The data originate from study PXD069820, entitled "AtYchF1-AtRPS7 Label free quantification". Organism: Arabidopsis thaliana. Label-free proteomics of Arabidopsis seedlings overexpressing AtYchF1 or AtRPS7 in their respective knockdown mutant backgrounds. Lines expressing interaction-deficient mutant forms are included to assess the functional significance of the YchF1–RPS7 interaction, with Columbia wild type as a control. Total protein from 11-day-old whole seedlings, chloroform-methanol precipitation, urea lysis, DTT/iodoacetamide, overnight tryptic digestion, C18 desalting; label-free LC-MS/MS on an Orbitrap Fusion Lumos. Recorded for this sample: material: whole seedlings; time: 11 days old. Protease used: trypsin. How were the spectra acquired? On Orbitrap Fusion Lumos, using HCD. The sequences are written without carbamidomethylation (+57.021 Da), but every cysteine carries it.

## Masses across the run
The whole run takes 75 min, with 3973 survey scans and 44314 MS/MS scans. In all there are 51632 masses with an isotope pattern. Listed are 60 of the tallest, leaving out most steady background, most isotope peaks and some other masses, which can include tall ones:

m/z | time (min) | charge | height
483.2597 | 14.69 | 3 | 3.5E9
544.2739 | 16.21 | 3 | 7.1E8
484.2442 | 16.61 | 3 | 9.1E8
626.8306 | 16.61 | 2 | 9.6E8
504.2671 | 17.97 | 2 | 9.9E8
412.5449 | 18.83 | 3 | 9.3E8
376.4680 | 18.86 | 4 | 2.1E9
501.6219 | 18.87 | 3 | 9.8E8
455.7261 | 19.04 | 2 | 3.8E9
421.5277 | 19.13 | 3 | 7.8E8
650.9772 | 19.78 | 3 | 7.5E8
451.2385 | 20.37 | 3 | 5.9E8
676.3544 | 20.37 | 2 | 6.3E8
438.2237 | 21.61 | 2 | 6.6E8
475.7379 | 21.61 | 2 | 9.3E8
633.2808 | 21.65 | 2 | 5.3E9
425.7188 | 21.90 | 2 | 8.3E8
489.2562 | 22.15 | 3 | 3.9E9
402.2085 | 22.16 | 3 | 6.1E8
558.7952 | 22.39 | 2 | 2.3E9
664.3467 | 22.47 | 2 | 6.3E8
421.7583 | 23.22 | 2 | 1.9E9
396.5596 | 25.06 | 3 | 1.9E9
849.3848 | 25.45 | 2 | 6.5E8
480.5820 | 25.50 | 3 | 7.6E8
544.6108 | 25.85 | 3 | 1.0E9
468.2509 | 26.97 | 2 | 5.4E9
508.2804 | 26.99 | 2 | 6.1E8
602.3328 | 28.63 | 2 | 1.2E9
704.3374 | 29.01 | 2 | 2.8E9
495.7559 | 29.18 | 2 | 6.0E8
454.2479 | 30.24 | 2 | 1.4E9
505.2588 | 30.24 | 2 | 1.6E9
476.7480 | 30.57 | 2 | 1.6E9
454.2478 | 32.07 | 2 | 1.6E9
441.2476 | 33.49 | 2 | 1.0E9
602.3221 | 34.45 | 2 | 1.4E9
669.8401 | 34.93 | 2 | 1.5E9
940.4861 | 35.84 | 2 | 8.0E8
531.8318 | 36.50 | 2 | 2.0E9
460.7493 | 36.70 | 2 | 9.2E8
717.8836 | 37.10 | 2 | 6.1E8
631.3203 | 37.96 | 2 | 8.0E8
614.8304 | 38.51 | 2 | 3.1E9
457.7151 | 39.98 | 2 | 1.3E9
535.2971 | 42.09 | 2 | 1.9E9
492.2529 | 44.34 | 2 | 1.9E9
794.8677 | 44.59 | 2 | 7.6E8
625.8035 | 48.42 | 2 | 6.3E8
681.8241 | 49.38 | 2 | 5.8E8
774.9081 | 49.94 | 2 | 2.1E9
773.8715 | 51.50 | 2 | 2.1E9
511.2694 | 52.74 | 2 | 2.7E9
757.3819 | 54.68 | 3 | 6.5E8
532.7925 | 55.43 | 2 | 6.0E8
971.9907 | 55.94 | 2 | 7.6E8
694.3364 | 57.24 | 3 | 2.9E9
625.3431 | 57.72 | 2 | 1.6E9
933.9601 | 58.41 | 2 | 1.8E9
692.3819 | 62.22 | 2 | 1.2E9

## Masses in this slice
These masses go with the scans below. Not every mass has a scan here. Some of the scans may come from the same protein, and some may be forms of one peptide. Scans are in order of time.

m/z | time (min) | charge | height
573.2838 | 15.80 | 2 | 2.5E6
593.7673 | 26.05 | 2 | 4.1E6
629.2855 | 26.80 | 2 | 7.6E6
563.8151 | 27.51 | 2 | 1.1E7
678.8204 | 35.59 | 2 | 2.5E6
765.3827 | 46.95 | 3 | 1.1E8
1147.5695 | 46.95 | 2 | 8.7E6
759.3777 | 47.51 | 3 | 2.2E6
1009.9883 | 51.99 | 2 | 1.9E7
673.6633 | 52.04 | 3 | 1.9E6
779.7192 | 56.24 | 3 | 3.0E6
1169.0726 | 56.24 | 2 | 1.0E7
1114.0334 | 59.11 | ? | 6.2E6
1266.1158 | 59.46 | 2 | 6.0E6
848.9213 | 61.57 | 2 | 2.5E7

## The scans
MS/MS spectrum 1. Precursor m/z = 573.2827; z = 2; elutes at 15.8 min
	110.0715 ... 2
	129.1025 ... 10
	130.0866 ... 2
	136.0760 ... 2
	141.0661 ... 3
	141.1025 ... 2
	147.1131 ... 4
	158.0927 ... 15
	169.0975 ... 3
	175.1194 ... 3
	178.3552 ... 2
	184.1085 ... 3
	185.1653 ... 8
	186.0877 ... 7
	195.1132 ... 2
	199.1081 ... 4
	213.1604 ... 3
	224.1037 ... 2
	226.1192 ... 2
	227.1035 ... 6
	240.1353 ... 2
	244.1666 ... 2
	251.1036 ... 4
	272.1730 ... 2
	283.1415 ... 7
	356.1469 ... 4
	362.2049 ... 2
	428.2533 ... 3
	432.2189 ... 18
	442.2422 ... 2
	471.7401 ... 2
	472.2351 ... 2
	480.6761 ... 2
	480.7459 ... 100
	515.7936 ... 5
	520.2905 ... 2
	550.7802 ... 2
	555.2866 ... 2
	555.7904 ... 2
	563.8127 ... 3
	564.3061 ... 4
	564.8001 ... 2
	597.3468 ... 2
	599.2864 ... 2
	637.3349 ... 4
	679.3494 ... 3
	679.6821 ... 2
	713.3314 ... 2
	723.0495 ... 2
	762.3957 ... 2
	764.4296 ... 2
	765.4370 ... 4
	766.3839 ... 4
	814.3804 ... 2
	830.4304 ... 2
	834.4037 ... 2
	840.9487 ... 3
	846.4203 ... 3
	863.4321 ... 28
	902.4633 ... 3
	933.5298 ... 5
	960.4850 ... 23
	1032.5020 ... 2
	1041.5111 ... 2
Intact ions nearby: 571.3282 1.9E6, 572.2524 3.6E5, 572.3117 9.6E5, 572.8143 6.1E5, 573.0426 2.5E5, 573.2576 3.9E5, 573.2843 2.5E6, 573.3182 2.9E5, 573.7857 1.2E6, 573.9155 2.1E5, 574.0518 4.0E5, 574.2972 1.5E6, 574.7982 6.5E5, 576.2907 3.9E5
ID: NAPPEFQNTK
ID confidence: 0.99
Fragment annotation: 129.1025 = y1-H2O | 130.0866 = y1-NH3 | 141.1025 = int. AP-CO | 147.1131 = y1 | 158.0927 = a2 | 169.0975 = int. AP | 186.0877 = b2 | 195.1132 = int. PP | 199.1081 = int. PE-CO | 227.1035 = int. PE | 283.1415 = b3 | 362.2049 = y3 | 432.2189 = y7++ | 471.7401 = y8-H2O++ | 472.2351 = y8-NH3++ | 480.7459 = y8++ | 599.2864 = int. PPEFQ | 637.3349 = y5 | 713.3314 = int. PPEFQN | 766.3839 = y6 | 863.4321 = y7 | 960.4850 = y8

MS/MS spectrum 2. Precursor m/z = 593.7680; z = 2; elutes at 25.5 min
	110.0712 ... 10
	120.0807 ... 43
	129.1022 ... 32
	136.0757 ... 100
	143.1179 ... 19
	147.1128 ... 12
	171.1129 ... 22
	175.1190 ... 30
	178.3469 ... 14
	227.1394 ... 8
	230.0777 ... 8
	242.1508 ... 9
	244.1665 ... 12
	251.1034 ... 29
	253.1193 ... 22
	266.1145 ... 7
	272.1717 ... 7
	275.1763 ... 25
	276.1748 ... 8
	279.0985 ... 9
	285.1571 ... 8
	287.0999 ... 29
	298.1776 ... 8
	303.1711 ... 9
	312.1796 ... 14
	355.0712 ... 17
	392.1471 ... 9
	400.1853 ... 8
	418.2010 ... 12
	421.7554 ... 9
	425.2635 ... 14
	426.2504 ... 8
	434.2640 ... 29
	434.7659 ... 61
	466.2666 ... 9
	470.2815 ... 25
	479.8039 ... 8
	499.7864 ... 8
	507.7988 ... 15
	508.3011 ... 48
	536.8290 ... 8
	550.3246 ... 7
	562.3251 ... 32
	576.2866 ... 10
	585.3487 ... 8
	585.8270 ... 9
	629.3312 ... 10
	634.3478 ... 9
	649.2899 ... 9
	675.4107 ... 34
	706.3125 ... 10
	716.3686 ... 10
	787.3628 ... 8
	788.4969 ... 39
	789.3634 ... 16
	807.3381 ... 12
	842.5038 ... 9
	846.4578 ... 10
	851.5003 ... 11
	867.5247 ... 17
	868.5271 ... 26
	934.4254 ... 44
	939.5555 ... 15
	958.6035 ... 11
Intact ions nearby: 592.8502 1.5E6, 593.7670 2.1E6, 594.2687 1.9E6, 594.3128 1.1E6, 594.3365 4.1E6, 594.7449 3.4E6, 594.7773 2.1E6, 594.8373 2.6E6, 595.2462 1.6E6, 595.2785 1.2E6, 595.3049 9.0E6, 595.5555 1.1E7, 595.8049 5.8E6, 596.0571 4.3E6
ID: FKEEDGIDYA
ID confidence: 0.60
Fragment annotation: 120.0807 = imm. F | 136.0757 = imm. Y | 253.1193 = y2 | 276.1748 = b2 | 649.2899 = b5 | 706.3125 = b6 | 934.4254 = b8

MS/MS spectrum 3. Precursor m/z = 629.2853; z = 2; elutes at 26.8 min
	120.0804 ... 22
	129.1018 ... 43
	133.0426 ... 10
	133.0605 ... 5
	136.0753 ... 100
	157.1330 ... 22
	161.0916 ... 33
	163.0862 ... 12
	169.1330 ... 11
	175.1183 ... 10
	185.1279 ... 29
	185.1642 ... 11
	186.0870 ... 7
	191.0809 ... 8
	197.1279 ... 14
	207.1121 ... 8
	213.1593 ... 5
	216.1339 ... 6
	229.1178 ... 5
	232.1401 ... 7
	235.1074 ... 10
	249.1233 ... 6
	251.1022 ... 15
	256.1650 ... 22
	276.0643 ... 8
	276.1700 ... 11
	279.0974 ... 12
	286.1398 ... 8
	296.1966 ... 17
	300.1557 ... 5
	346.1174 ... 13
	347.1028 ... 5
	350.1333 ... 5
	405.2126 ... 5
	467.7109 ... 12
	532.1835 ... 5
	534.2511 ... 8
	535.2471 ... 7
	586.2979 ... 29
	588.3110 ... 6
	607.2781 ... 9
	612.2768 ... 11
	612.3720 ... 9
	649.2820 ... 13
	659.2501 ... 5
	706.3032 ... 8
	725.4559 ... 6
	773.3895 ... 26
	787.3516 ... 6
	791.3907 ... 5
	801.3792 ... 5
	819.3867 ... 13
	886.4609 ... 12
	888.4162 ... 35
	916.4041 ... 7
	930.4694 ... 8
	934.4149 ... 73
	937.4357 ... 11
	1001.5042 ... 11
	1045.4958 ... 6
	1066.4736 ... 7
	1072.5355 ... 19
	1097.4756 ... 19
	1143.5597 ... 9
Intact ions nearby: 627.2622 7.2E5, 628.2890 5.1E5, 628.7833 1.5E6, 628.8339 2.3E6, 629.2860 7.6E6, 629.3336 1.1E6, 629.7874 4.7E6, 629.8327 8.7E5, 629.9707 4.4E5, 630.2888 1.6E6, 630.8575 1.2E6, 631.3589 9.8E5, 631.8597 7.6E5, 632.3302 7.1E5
ID: FKEEDGIDYAA
ID confidence: 0.99
Fragment annotation: 120.0804 = imm. F | 136.0753 = imm. Y | 161.0916 = y2 | 276.1700 = b2 | 286.1398 = int. DGI | 350.1333 = int. DYA | 405.2126 = b3 | 467.7109 = b8++ | 534.2511 = b4 | 649.2820 = b5 | 706.3032 = b6 | 791.3907 = a7 | 801.3792 = b7-H2O | 819.3867 = b7 | 916.4041 = b8-H2O | 934.4149 = b8 | 1097.4756 = b9

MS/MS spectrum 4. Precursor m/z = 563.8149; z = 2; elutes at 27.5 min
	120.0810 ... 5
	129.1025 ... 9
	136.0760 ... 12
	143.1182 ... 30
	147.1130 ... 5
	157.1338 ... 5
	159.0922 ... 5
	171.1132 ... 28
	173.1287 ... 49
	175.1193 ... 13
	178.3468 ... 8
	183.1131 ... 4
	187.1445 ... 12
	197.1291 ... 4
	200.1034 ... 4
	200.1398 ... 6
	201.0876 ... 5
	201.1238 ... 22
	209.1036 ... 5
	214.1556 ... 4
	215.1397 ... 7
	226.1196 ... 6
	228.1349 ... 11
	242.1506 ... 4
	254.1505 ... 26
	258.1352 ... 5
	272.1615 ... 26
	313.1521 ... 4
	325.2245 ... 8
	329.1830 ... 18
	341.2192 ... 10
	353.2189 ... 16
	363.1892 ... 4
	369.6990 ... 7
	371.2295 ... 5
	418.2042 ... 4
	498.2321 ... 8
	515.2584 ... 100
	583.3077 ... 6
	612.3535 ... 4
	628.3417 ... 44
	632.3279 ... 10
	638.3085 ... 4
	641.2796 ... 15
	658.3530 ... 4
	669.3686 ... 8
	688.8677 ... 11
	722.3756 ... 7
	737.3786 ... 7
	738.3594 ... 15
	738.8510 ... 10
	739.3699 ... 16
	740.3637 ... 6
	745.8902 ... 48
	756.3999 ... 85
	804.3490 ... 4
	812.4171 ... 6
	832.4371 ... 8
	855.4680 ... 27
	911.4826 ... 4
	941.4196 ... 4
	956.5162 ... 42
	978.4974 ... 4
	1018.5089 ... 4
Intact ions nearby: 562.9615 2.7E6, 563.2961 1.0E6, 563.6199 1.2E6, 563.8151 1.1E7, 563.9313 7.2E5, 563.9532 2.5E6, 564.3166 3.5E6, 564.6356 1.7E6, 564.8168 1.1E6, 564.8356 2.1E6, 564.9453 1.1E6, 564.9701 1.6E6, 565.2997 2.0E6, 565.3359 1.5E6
ID: AVTVQLPGGER
ID confidence: 0.99
Fragment annotation: 143.1182 = a2 | 171.1132 = b2 | 173.1287 = int. VT-CO | 175.1193 = y1 | 183.1131 = int. VT-H2O | 200.1398 = int. VQ-CO | 201.1238 = int. VT | 214.1556 = int. QL-CO | 228.1349 = int. VQ | 242.1506 = int. QL | 254.1505 = b3-H2O | 258.1352 = y5++ | 272.1615 = b3 | 329.1830 = int. TVQ | 341.2192 = int. VQL | 353.2189 = b4-H2O | 369.6990 = y7-H2O++ | 371.2295 = b4 | 418.2042 = y4 | 498.2321 = y5-NH3 | 515.2584 = y5 | 628.3417 = y6 | 739.3699 = y7-NH3 | 756.3999 = y7 | 855.4680 = y8 | 956.5162 = y9

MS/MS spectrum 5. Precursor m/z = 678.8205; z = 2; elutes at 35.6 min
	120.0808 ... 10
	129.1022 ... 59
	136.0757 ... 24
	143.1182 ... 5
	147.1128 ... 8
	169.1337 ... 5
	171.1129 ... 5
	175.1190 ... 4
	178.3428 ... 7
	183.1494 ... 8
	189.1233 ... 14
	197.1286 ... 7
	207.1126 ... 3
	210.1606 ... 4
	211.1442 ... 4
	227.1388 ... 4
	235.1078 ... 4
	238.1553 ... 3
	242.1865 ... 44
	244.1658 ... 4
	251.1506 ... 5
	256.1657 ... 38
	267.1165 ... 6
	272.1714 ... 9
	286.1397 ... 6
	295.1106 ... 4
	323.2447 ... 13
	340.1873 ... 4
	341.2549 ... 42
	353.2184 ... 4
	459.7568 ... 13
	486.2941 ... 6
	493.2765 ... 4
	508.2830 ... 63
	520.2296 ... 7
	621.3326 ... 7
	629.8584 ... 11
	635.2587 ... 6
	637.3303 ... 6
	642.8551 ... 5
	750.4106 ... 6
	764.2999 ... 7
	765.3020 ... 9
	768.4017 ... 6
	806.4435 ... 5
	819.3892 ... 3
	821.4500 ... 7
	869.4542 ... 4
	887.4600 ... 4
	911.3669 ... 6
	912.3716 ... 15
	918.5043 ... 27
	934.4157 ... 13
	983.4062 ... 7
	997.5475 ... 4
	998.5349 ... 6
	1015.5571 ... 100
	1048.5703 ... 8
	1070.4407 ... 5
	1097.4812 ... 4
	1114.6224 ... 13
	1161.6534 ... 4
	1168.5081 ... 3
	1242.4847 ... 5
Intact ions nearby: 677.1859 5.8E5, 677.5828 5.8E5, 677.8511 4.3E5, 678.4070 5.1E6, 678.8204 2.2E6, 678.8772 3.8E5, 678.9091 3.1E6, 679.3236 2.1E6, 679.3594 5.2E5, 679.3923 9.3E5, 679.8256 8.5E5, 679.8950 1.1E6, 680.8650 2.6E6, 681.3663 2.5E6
Compared with scan 3, the neutral mass is about 99.07 Da heavier. Recurring here: scan 3's b7, b8 and b9.
ID: FKEEDGIDYAAV
ID confidence: 0.70
Fragment annotation: 120.0808 = imm. F | 136.0757 = imm. Y | 171.1129 = y2-H2O | 189.1233 = y2 | 819.3892 = b7 | 934.4157 = b8 | 1097.4812 = b9 | 1168.5081 = b10

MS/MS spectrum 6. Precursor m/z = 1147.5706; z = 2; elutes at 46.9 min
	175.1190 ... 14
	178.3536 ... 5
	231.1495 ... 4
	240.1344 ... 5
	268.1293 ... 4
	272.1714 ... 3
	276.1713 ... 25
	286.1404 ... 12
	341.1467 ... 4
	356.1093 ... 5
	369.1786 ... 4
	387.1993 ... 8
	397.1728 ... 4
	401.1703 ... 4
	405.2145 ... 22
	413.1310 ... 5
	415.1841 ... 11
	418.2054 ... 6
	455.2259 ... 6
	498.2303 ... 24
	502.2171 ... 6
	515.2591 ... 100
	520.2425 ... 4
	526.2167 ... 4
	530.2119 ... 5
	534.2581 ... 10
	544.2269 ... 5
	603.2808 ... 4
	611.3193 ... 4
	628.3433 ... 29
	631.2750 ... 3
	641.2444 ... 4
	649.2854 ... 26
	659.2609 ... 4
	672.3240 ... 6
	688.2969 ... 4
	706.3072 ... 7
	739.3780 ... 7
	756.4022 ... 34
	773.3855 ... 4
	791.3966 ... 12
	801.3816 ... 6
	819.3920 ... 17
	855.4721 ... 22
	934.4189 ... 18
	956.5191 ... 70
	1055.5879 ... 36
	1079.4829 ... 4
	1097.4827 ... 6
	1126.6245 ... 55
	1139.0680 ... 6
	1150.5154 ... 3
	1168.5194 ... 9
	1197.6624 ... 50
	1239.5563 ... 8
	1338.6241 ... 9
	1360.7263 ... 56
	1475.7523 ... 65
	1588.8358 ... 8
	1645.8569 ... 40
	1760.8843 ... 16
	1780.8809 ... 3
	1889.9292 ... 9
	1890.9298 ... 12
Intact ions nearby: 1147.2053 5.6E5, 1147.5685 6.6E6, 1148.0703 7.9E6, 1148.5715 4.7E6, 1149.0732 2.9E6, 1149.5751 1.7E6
Against scan 3, the neutral mass is about 1036.57 Da heavier. Shared peaks include scan 3's b2, b3, b4, b5, b6, b7, b8 and b9. Shifted by that mass: scan 3's y2 to 1197.6624 (y12 here).
ID: FKEEDGIDYAAVTVQLPGGER
ID confidence: 0.99
Fragment annotation: 175.1190 = y1 | 276.1713 = b2 | 286.1404 = int. DGI | 341.1467 = int. PGGE | 401.1703 = int. DGID | 405.2145 = b3 | 415.1841 = int. EDGI | 418.2054 = y4 | 498.2303 = y5-NH3 | 502.2171 = int. KEED | 515.2591 = y5 | 534.2581 = b4 | 611.3193 = y6-NH3 | 628.3433 = y6 | 631.2750 = b5-H2O | 649.2854 = b5 | 688.2969 = b6-H2O | 706.3072 = b6 | 739.3780 = y7-NH3 | 756.4022 = y7 | 791.3966 = a7 | 801.3816 = b7-H2O | 819.3920 = b7 | 855.4721 = y8 | 934.4189 = b8 | 956.5191 = y9 | 1055.5879 = y10 | 1097.4827 = b9 | 1126.6245 = y11 | 1139.0680 = precursor-NH3++ | 1150.5154 = b10-H2O | 1168.5194 = b10 | 1197.6624 = y12 | 1239.5563 = b11 | 1338.6241 = b12 | 1360.7263 = y13 | 1475.7523 = y14 | 1588.8358 = y15 | 1645.8569 = y16 | 1760.8843 = y17 | 1889.9292 = y18 | 1890.9298 = y18 13C

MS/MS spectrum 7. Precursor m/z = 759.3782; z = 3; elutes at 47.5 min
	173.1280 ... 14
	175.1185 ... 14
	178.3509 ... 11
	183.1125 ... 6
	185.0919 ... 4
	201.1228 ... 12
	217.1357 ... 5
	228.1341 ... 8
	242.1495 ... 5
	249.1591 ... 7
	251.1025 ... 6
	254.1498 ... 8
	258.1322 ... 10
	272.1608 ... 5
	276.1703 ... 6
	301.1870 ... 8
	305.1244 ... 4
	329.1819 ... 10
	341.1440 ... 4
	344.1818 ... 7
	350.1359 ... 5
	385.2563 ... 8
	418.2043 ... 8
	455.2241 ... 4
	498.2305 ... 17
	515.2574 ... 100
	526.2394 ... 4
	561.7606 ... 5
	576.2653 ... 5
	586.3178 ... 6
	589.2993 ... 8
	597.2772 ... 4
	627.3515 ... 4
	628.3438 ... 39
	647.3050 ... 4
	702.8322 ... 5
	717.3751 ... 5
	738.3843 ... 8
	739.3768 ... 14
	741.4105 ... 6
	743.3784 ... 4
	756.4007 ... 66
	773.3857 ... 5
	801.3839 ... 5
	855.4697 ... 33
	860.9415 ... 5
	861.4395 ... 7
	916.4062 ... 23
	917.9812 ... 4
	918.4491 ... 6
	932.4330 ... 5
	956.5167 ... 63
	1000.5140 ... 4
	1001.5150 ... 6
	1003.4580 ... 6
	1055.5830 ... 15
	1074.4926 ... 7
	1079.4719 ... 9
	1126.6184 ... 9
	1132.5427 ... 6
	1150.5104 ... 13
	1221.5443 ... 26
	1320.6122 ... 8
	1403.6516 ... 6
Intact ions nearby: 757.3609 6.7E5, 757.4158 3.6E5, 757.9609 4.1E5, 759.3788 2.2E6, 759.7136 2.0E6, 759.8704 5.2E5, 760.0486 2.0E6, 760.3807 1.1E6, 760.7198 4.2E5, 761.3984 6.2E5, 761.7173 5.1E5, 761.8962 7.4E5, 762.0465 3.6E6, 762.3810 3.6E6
ID: FKEED[Dehydrated]GIDYAAVTVQLPGGER
ID confidence: 0.40
Alternatives: FKEEDGID[Dehydrated]YAAVTVQLPGGER (0.40)
The site of the modification is ambiguous.
Fragment annotation under the best match: 173.1280 = int. VT-CO | 175.1185 = y1 | 183.1125 = int. VT-H2O | 201.1228 = int. VT | 228.1341 = int. VQ | 242.1495 = int. QL | 254.1498 = int. AVT-H2O | 258.1322 = y5++ | 272.1608 = int. AVT | 276.1703 = b2 | 329.1819 = int. TVQ | 341.1440 = int. PGGE | 350.1359 = int. DYA | 418.2043 = y4 | 498.2305 = y5-NH3 | 515.2574 = y5 | 628.3438 = y6 | 738.3843 = y14++ | 739.3768 = y7-NH3 | 756.4007 = y7 | 773.3857 = a7 | 801.3839 = b7 | 855.4697 = y8 | 916.4062 = b8 | 956.5167 = y9 | 1055.5830 = y10 | 1079.4719 = b9 | 1126.6184 = y11 | 1150.5104 = b10 | 1221.5443 = b11 | 1320.6122 = b12 | 1403.6516 = b13-H2O

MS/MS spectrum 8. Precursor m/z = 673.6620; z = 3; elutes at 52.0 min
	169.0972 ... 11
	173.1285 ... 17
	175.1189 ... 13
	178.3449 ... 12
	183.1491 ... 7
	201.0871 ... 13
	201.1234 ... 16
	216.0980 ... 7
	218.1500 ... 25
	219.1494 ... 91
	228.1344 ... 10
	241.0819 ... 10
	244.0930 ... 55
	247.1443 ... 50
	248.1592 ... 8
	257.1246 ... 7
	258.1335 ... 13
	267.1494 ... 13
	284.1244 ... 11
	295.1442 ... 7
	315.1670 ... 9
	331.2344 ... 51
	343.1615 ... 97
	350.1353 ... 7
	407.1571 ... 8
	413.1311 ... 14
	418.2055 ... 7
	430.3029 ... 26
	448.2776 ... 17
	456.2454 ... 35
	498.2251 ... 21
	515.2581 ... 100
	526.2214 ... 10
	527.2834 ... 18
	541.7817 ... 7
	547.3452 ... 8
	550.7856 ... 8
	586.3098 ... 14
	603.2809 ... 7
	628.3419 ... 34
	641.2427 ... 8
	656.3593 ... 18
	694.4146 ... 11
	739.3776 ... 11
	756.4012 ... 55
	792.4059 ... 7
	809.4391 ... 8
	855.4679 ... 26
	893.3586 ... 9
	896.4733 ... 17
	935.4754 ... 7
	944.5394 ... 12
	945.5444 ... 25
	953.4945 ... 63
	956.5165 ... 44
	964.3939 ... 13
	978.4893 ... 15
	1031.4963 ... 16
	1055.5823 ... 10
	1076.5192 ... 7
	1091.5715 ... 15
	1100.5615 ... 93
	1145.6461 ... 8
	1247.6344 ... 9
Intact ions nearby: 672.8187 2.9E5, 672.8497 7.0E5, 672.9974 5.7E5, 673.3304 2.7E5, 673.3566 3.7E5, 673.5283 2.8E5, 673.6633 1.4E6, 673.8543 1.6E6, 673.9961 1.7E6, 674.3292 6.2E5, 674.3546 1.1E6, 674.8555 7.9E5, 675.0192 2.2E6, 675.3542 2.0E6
Compared with scan 6, the neutral mass is about 275.16 Da lighter. The peaks in common include that scan's y1, y4, y5, y6, y7, y8, y9 and y10. Moved by the same mass: scan 6's b10 to 893.3586 (b8 here), b11 to 964.3939 (b9 here).
ID: EEDGIDYAAVTVQLPGGER
ID confidence: 0.99
Fragment annotation: 175.1189 = y1 | 241.0819 = b2-H2O | 244.0930 = int. GGE | 258.1335 = y5++ | 350.1353 = int. DYA | 413.1311 = b4-H2O | 418.2055 = y4 | 498.2251 = y5-NH3 | 515.2581 = y5 | 526.2214 = b5-H2O | 628.3419 = y6 | 641.2427 = b6-H2O | 739.3776 = y7-NH3 | 756.4012 = y7 | 855.4679 = y8 | 893.3586 = b8 | 956.5165 = y9 | 964.3939 = b9 | 1055.5823 = y10
Another precursor seems to contribute: VFFGSDFVTVTK, charge 2, m/z 673.85; its peaks: 247.1443 = b2 | 248.1592 = y2 | 448.2776 = y4 | 547.3452 = y5 | 694.4146 = y6 | 809.4391 = y7 | 896.4733 = y8 | 953.4945 = y9 | 1100.5615 = y10 | 1247.6344 = y11

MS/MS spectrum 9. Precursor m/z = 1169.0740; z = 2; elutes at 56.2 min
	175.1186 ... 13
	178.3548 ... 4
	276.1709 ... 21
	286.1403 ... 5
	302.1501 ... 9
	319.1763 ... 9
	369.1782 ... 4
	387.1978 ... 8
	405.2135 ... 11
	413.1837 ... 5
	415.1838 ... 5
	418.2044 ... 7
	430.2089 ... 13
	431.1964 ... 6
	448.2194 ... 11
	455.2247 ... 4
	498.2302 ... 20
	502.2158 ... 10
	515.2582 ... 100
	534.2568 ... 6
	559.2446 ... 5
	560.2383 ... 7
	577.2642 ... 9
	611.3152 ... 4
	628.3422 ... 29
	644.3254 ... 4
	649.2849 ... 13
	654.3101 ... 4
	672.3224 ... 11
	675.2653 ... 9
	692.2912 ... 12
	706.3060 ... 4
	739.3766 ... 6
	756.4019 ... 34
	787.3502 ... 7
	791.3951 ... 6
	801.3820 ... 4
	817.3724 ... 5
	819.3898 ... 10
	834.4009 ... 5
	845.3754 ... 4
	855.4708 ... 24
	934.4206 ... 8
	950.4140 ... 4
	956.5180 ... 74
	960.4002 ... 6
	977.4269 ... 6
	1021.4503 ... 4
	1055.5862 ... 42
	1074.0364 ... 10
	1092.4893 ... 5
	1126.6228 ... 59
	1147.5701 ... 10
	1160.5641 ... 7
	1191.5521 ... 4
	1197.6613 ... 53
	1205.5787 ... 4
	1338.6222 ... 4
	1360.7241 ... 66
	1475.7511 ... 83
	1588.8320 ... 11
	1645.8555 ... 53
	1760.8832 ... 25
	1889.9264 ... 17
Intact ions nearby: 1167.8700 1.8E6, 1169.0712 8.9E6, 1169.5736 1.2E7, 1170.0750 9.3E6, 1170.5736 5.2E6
Compared with scan 6, this peptide measures about 43.01 Da heavier. The peaks in common include that scan's y11, y12, y13, y14, y15, y16, y17 and y18. Shifted by that mass: that scan's b2 to 319.1763, b3 to 448.2194, b4 to 577.2642, b5 to 692.2912, b8 to 977.4269.
ID: [Carbamyl]-FKEEDGIDYAAVTVQLPGGER
ID confidence: 0.80
Alternatives: FK[Carbamyl]EEDGIDYAAVTVQLPGGER (0.10)
The site of the modification is ambiguous.
Fragment annotation under the best match: 175.1186 = y1 | 286.1403 = int. DGI | 302.1501 = b2-NH3 | 319.1763 = b2 | 405.2135 = int. YAAV | 415.1838 = int. EDGI | 418.2044 = y4 | 430.2089 = b3-H2O | 431.1964 = b3-NH3 | 448.2194 = b3 | 498.2302 = y5-NH3 | 502.2158 = int. KEED | 515.2582 = y5 | 560.2383 = b4-NH3 | 577.2642 = b4 | 611.3152 = y6-NH3 | 628.3422 = y6 | 675.2653 = b5-NH3 | 692.2912 = b5 | 739.3766 = y7-NH3 | 756.4019 = y7 | 845.3754 = b7-NH3 | 855.4708 = y8 | 956.5180 = y9 | 960.4002 = b8-NH3 | 977.4269 = b8 | 1055.5862 = y10 | 1074.0364 = y20++ | 1126.6228 = y11 | 1160.5641 = precursor-NH3++ | 1197.6613 = y12 | 1360.7241 = y13 | 1475.7511 = y14 | 1588.8320 = y15 | 1645.8555 = y16 | 1760.8832 = y17 | 1889.9264 = y18

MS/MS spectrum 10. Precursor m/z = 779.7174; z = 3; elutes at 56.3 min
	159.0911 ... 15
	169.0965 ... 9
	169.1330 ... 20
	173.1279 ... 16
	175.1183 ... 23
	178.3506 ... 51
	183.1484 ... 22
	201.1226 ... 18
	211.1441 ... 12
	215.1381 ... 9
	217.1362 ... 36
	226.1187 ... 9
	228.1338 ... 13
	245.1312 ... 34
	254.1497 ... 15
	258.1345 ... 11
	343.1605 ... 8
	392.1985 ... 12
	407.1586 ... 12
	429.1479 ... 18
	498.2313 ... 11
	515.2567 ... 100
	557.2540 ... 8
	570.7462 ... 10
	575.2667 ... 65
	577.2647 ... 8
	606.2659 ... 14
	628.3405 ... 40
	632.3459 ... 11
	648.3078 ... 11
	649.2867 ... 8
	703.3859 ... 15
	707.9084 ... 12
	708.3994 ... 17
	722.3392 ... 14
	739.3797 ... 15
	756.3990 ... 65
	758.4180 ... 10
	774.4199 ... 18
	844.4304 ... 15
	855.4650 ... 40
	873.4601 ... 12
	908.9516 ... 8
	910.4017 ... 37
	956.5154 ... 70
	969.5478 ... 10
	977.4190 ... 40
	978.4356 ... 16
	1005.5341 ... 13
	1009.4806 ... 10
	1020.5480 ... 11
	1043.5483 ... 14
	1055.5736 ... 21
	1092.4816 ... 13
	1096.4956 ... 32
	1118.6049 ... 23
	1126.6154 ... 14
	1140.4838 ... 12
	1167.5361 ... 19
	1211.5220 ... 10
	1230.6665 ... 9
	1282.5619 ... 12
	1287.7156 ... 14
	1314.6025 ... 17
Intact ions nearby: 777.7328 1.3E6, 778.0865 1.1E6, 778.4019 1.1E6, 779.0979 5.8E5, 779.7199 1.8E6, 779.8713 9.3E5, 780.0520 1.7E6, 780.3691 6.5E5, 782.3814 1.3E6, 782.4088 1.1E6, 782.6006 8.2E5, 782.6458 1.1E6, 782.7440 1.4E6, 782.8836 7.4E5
ID: [Carbamyl]-FKEEDGIDYAAVTVQLPGGER
ID confidence: 0.35
Alternatives: FK[Carbamyl]EEDGIDYAAVTVQLPGGER (0.10)
The site of the modification is ambiguous.
Fragment annotation under the best match: 175.1183 = y1 | 258.1345 = y5++ | 498.2313 = y5-NH3 | 515.2567 = y5 | 570.7462 = b9++ | 577.2647 = b4 | 606.2659 = b10++ | 628.3405 = y6 | 739.3797 = y7-NH3 | 756.3990 = y7 | 855.4650 = y8 | 956.5154 = y9 | 977.4190 = b8 | 1055.5736 = y10 | 1126.6154 = y11 | 1140.4838 = b9 | 1211.5220 = b10 | 1282.5619 = b11

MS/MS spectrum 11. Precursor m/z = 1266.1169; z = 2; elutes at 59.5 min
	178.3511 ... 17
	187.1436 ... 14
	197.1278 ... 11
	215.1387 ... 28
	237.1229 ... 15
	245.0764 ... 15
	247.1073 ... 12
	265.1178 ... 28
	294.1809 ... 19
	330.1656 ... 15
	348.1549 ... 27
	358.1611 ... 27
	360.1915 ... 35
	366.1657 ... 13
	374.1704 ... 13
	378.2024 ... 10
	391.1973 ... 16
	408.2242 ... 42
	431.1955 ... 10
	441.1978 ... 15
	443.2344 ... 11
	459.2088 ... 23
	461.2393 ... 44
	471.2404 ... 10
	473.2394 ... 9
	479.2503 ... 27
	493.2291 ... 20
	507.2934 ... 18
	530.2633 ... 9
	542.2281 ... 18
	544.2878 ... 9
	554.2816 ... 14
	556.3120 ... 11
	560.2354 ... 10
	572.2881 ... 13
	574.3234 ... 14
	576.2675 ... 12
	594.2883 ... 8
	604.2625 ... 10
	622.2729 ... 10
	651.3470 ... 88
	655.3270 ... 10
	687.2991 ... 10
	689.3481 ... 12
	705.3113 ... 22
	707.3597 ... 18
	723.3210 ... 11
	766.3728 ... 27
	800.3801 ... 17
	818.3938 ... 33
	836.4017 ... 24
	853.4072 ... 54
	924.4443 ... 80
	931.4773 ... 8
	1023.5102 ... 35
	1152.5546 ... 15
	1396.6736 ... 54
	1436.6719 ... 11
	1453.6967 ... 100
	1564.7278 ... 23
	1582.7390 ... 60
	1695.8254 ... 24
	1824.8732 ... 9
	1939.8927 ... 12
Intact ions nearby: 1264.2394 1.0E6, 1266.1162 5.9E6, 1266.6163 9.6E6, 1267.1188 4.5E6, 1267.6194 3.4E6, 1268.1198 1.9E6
ID: LTYTLDEIEGPFEVASDGSVNFK
ID confidence: 0.99
Fragment annotation: 187.1436 = a2 | 197.1278 = b2-H2O | 215.1387 = b2 | 237.1229 = int. TY-CO | 245.0764 = int. DE | 247.1073 = int. TY-H2O | 265.1178 = int. TY | 294.1809 = y2 | 330.1656 = int. TLD | 348.1549 = int. TYT-H2O | 358.1611 = int. LDE | 360.1915 = b3-H2O | 366.1657 = int. TYT | 374.1704 = int. PFE | 378.2024 = b3 | 391.1973 = y3-NH3 | 408.2242 = y3 | 431.1955 = int. EGPF | 459.2088 = int. TLDE | 461.2393 = b4-H2O | 473.2394 = int. PFEV | 479.2503 = b4 | 493.2291 = int. YTLD | 507.2934 = y4 | 574.3234 = b5-H2O | 651.3470 = y6 | 689.3481 = b6-H2O | 707.3597 = b6 | 766.3728 = y7 | 818.3938 = b7-H2O | 836.4017 = b7 | 853.4072 = y8 | 924.4443 = y9 | 931.4773 = b8-H2O | 1023.5102 = y10 | 1152.5546 = y11 | 1396.6736 = y13 | 1436.6719 = y14-NH3 | 1453.6967 = y14 | 1564.7278 = y15-H2O | 1582.7390 = y15 | 1695.8254 = y16 | 1824.8732 = y17 | 1939.8927 = y18

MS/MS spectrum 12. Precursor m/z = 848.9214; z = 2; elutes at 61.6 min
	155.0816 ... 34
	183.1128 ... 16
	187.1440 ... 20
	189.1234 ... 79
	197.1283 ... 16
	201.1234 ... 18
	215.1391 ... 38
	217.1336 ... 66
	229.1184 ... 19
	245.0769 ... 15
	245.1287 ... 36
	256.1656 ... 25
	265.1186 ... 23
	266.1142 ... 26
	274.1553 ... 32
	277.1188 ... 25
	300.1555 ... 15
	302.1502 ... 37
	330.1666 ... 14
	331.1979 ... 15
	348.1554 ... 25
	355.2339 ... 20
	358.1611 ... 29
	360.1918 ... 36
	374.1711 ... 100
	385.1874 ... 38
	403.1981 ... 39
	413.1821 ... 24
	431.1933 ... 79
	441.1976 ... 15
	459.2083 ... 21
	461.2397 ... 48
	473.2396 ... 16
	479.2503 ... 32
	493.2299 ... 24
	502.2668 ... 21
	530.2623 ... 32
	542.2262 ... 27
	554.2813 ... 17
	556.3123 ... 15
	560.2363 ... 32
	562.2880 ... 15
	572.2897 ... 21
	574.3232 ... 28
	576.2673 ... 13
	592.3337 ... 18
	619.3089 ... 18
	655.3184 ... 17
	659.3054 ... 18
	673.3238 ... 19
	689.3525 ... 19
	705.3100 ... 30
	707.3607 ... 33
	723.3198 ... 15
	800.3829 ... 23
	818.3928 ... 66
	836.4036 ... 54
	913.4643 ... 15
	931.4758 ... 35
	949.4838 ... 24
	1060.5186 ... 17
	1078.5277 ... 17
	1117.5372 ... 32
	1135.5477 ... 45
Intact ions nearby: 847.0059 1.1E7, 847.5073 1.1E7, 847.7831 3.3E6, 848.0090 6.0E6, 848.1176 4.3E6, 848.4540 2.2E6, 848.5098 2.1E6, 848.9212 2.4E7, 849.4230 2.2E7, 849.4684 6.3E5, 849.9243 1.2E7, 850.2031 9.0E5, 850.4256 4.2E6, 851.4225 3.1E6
Compared with scan 11, this peptide measures about 834.39 Da lighter. Shared peaks include that scan's b2, b4, b6 and b7. Shifted by that mass: scan 11's y10 to 189.1234 (y2 here), y13 to 562.2880 (y5 here), y14 to 619.3089 (y6 here).
ID: LTYTLDEIEGPFEVA
ID confidence: 0.99
Fragment annotation: 187.1440 = a2 | 189.1234 = y2 | 197.1283 = b2-H2O | 215.1391 = b2 | 300.1555 = y3-H2O | 302.1502 = int. GPF | 330.1666 = int. TLD | 358.1611 = int. LDE | 360.1918 = b3-H2O | 374.1711 = int. PFE | 431.1933 = int. EGPF | 459.2083 = int. TLDE | 461.2397 = b4-H2O | 473.2396 = int. PFEV | 479.2503 = b4 | 493.2299 = int. YTLD | 562.2880 = y5 | 574.3232 = b5-H2O | 592.3337 = b5 | 619.3089 = y6 | 689.3525 = b6-H2O | 707.3607 = b6 | 818.3928 = b7-H2O | 836.4036 = b7 | 931.4758 = b8-H2O | 949.4838 = b8 | 1060.5186 = b9-H2O | 1078.5277 = b9 | 1117.5372 = b10-H2O | 1135.5477 = b10

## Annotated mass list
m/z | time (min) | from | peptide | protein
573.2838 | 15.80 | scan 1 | NAPPEFQNTK | PSBO1
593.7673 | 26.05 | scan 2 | FKEEDGIDYA (uncertain) | PSBO1 (or a close relative), if the peptide is right
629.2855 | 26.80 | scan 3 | FKEEDGIDYAA | PSBO1 (or a close relative)
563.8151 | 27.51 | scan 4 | AVTVQLPGGER | PSBO1 (or a close relative)
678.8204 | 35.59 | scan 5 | FKEEDGIDYAAV (uncertain) | PSBO1 (or a close relative), if the peptide is right
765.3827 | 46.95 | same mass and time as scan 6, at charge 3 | FKEEDGIDYAAVTVQLPGGER | PSBO1 (or a close relative)
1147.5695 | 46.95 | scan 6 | FKEEDGIDYAAVTVQLPGGER | PSBO1 (or a close relative)
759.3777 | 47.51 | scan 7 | FKEED[Dehydrated]GIDYAAVTVQLPGGER (only a guess) | PSBO1 (or a close relative), if the peptide is right
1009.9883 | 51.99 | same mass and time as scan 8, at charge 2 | EEDGIDYAAVTVQLPGGER | PSBO1 (or a close relative)
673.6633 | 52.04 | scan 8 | EEDGIDYAAVTVQLPGGER | PSBO1 (or a close relative)
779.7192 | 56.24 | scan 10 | [Carbamyl]-FKEEDGIDYAAVTVQLPGGER (only a guess) | PSBO1 (or a close relative), if the peptide is right
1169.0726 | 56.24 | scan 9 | [Carbamyl]-FKEEDGIDYAAVTVQLPGGER (site uncertain) | PSBO1 (or a close relative)
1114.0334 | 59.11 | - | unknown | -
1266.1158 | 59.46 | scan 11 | LTYTLDEIEGPFEVASDGSVNFK | PSBO1
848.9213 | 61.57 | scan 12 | LTYTLDEIEGPFEVA | PSBO1

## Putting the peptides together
- Scans 1, 3, 4, 6, 8, 9, 11 and 12: 7 peptides of Oxygen-evolving enhancer protein 1-1, chloroplastic (PSBO1, P23321). These scans cover residues 153-162 and 167-208 of its 332 residues. 4 of the peptides could also come from a close relative. Scans 2, 5, 7 and 10 may belong here too.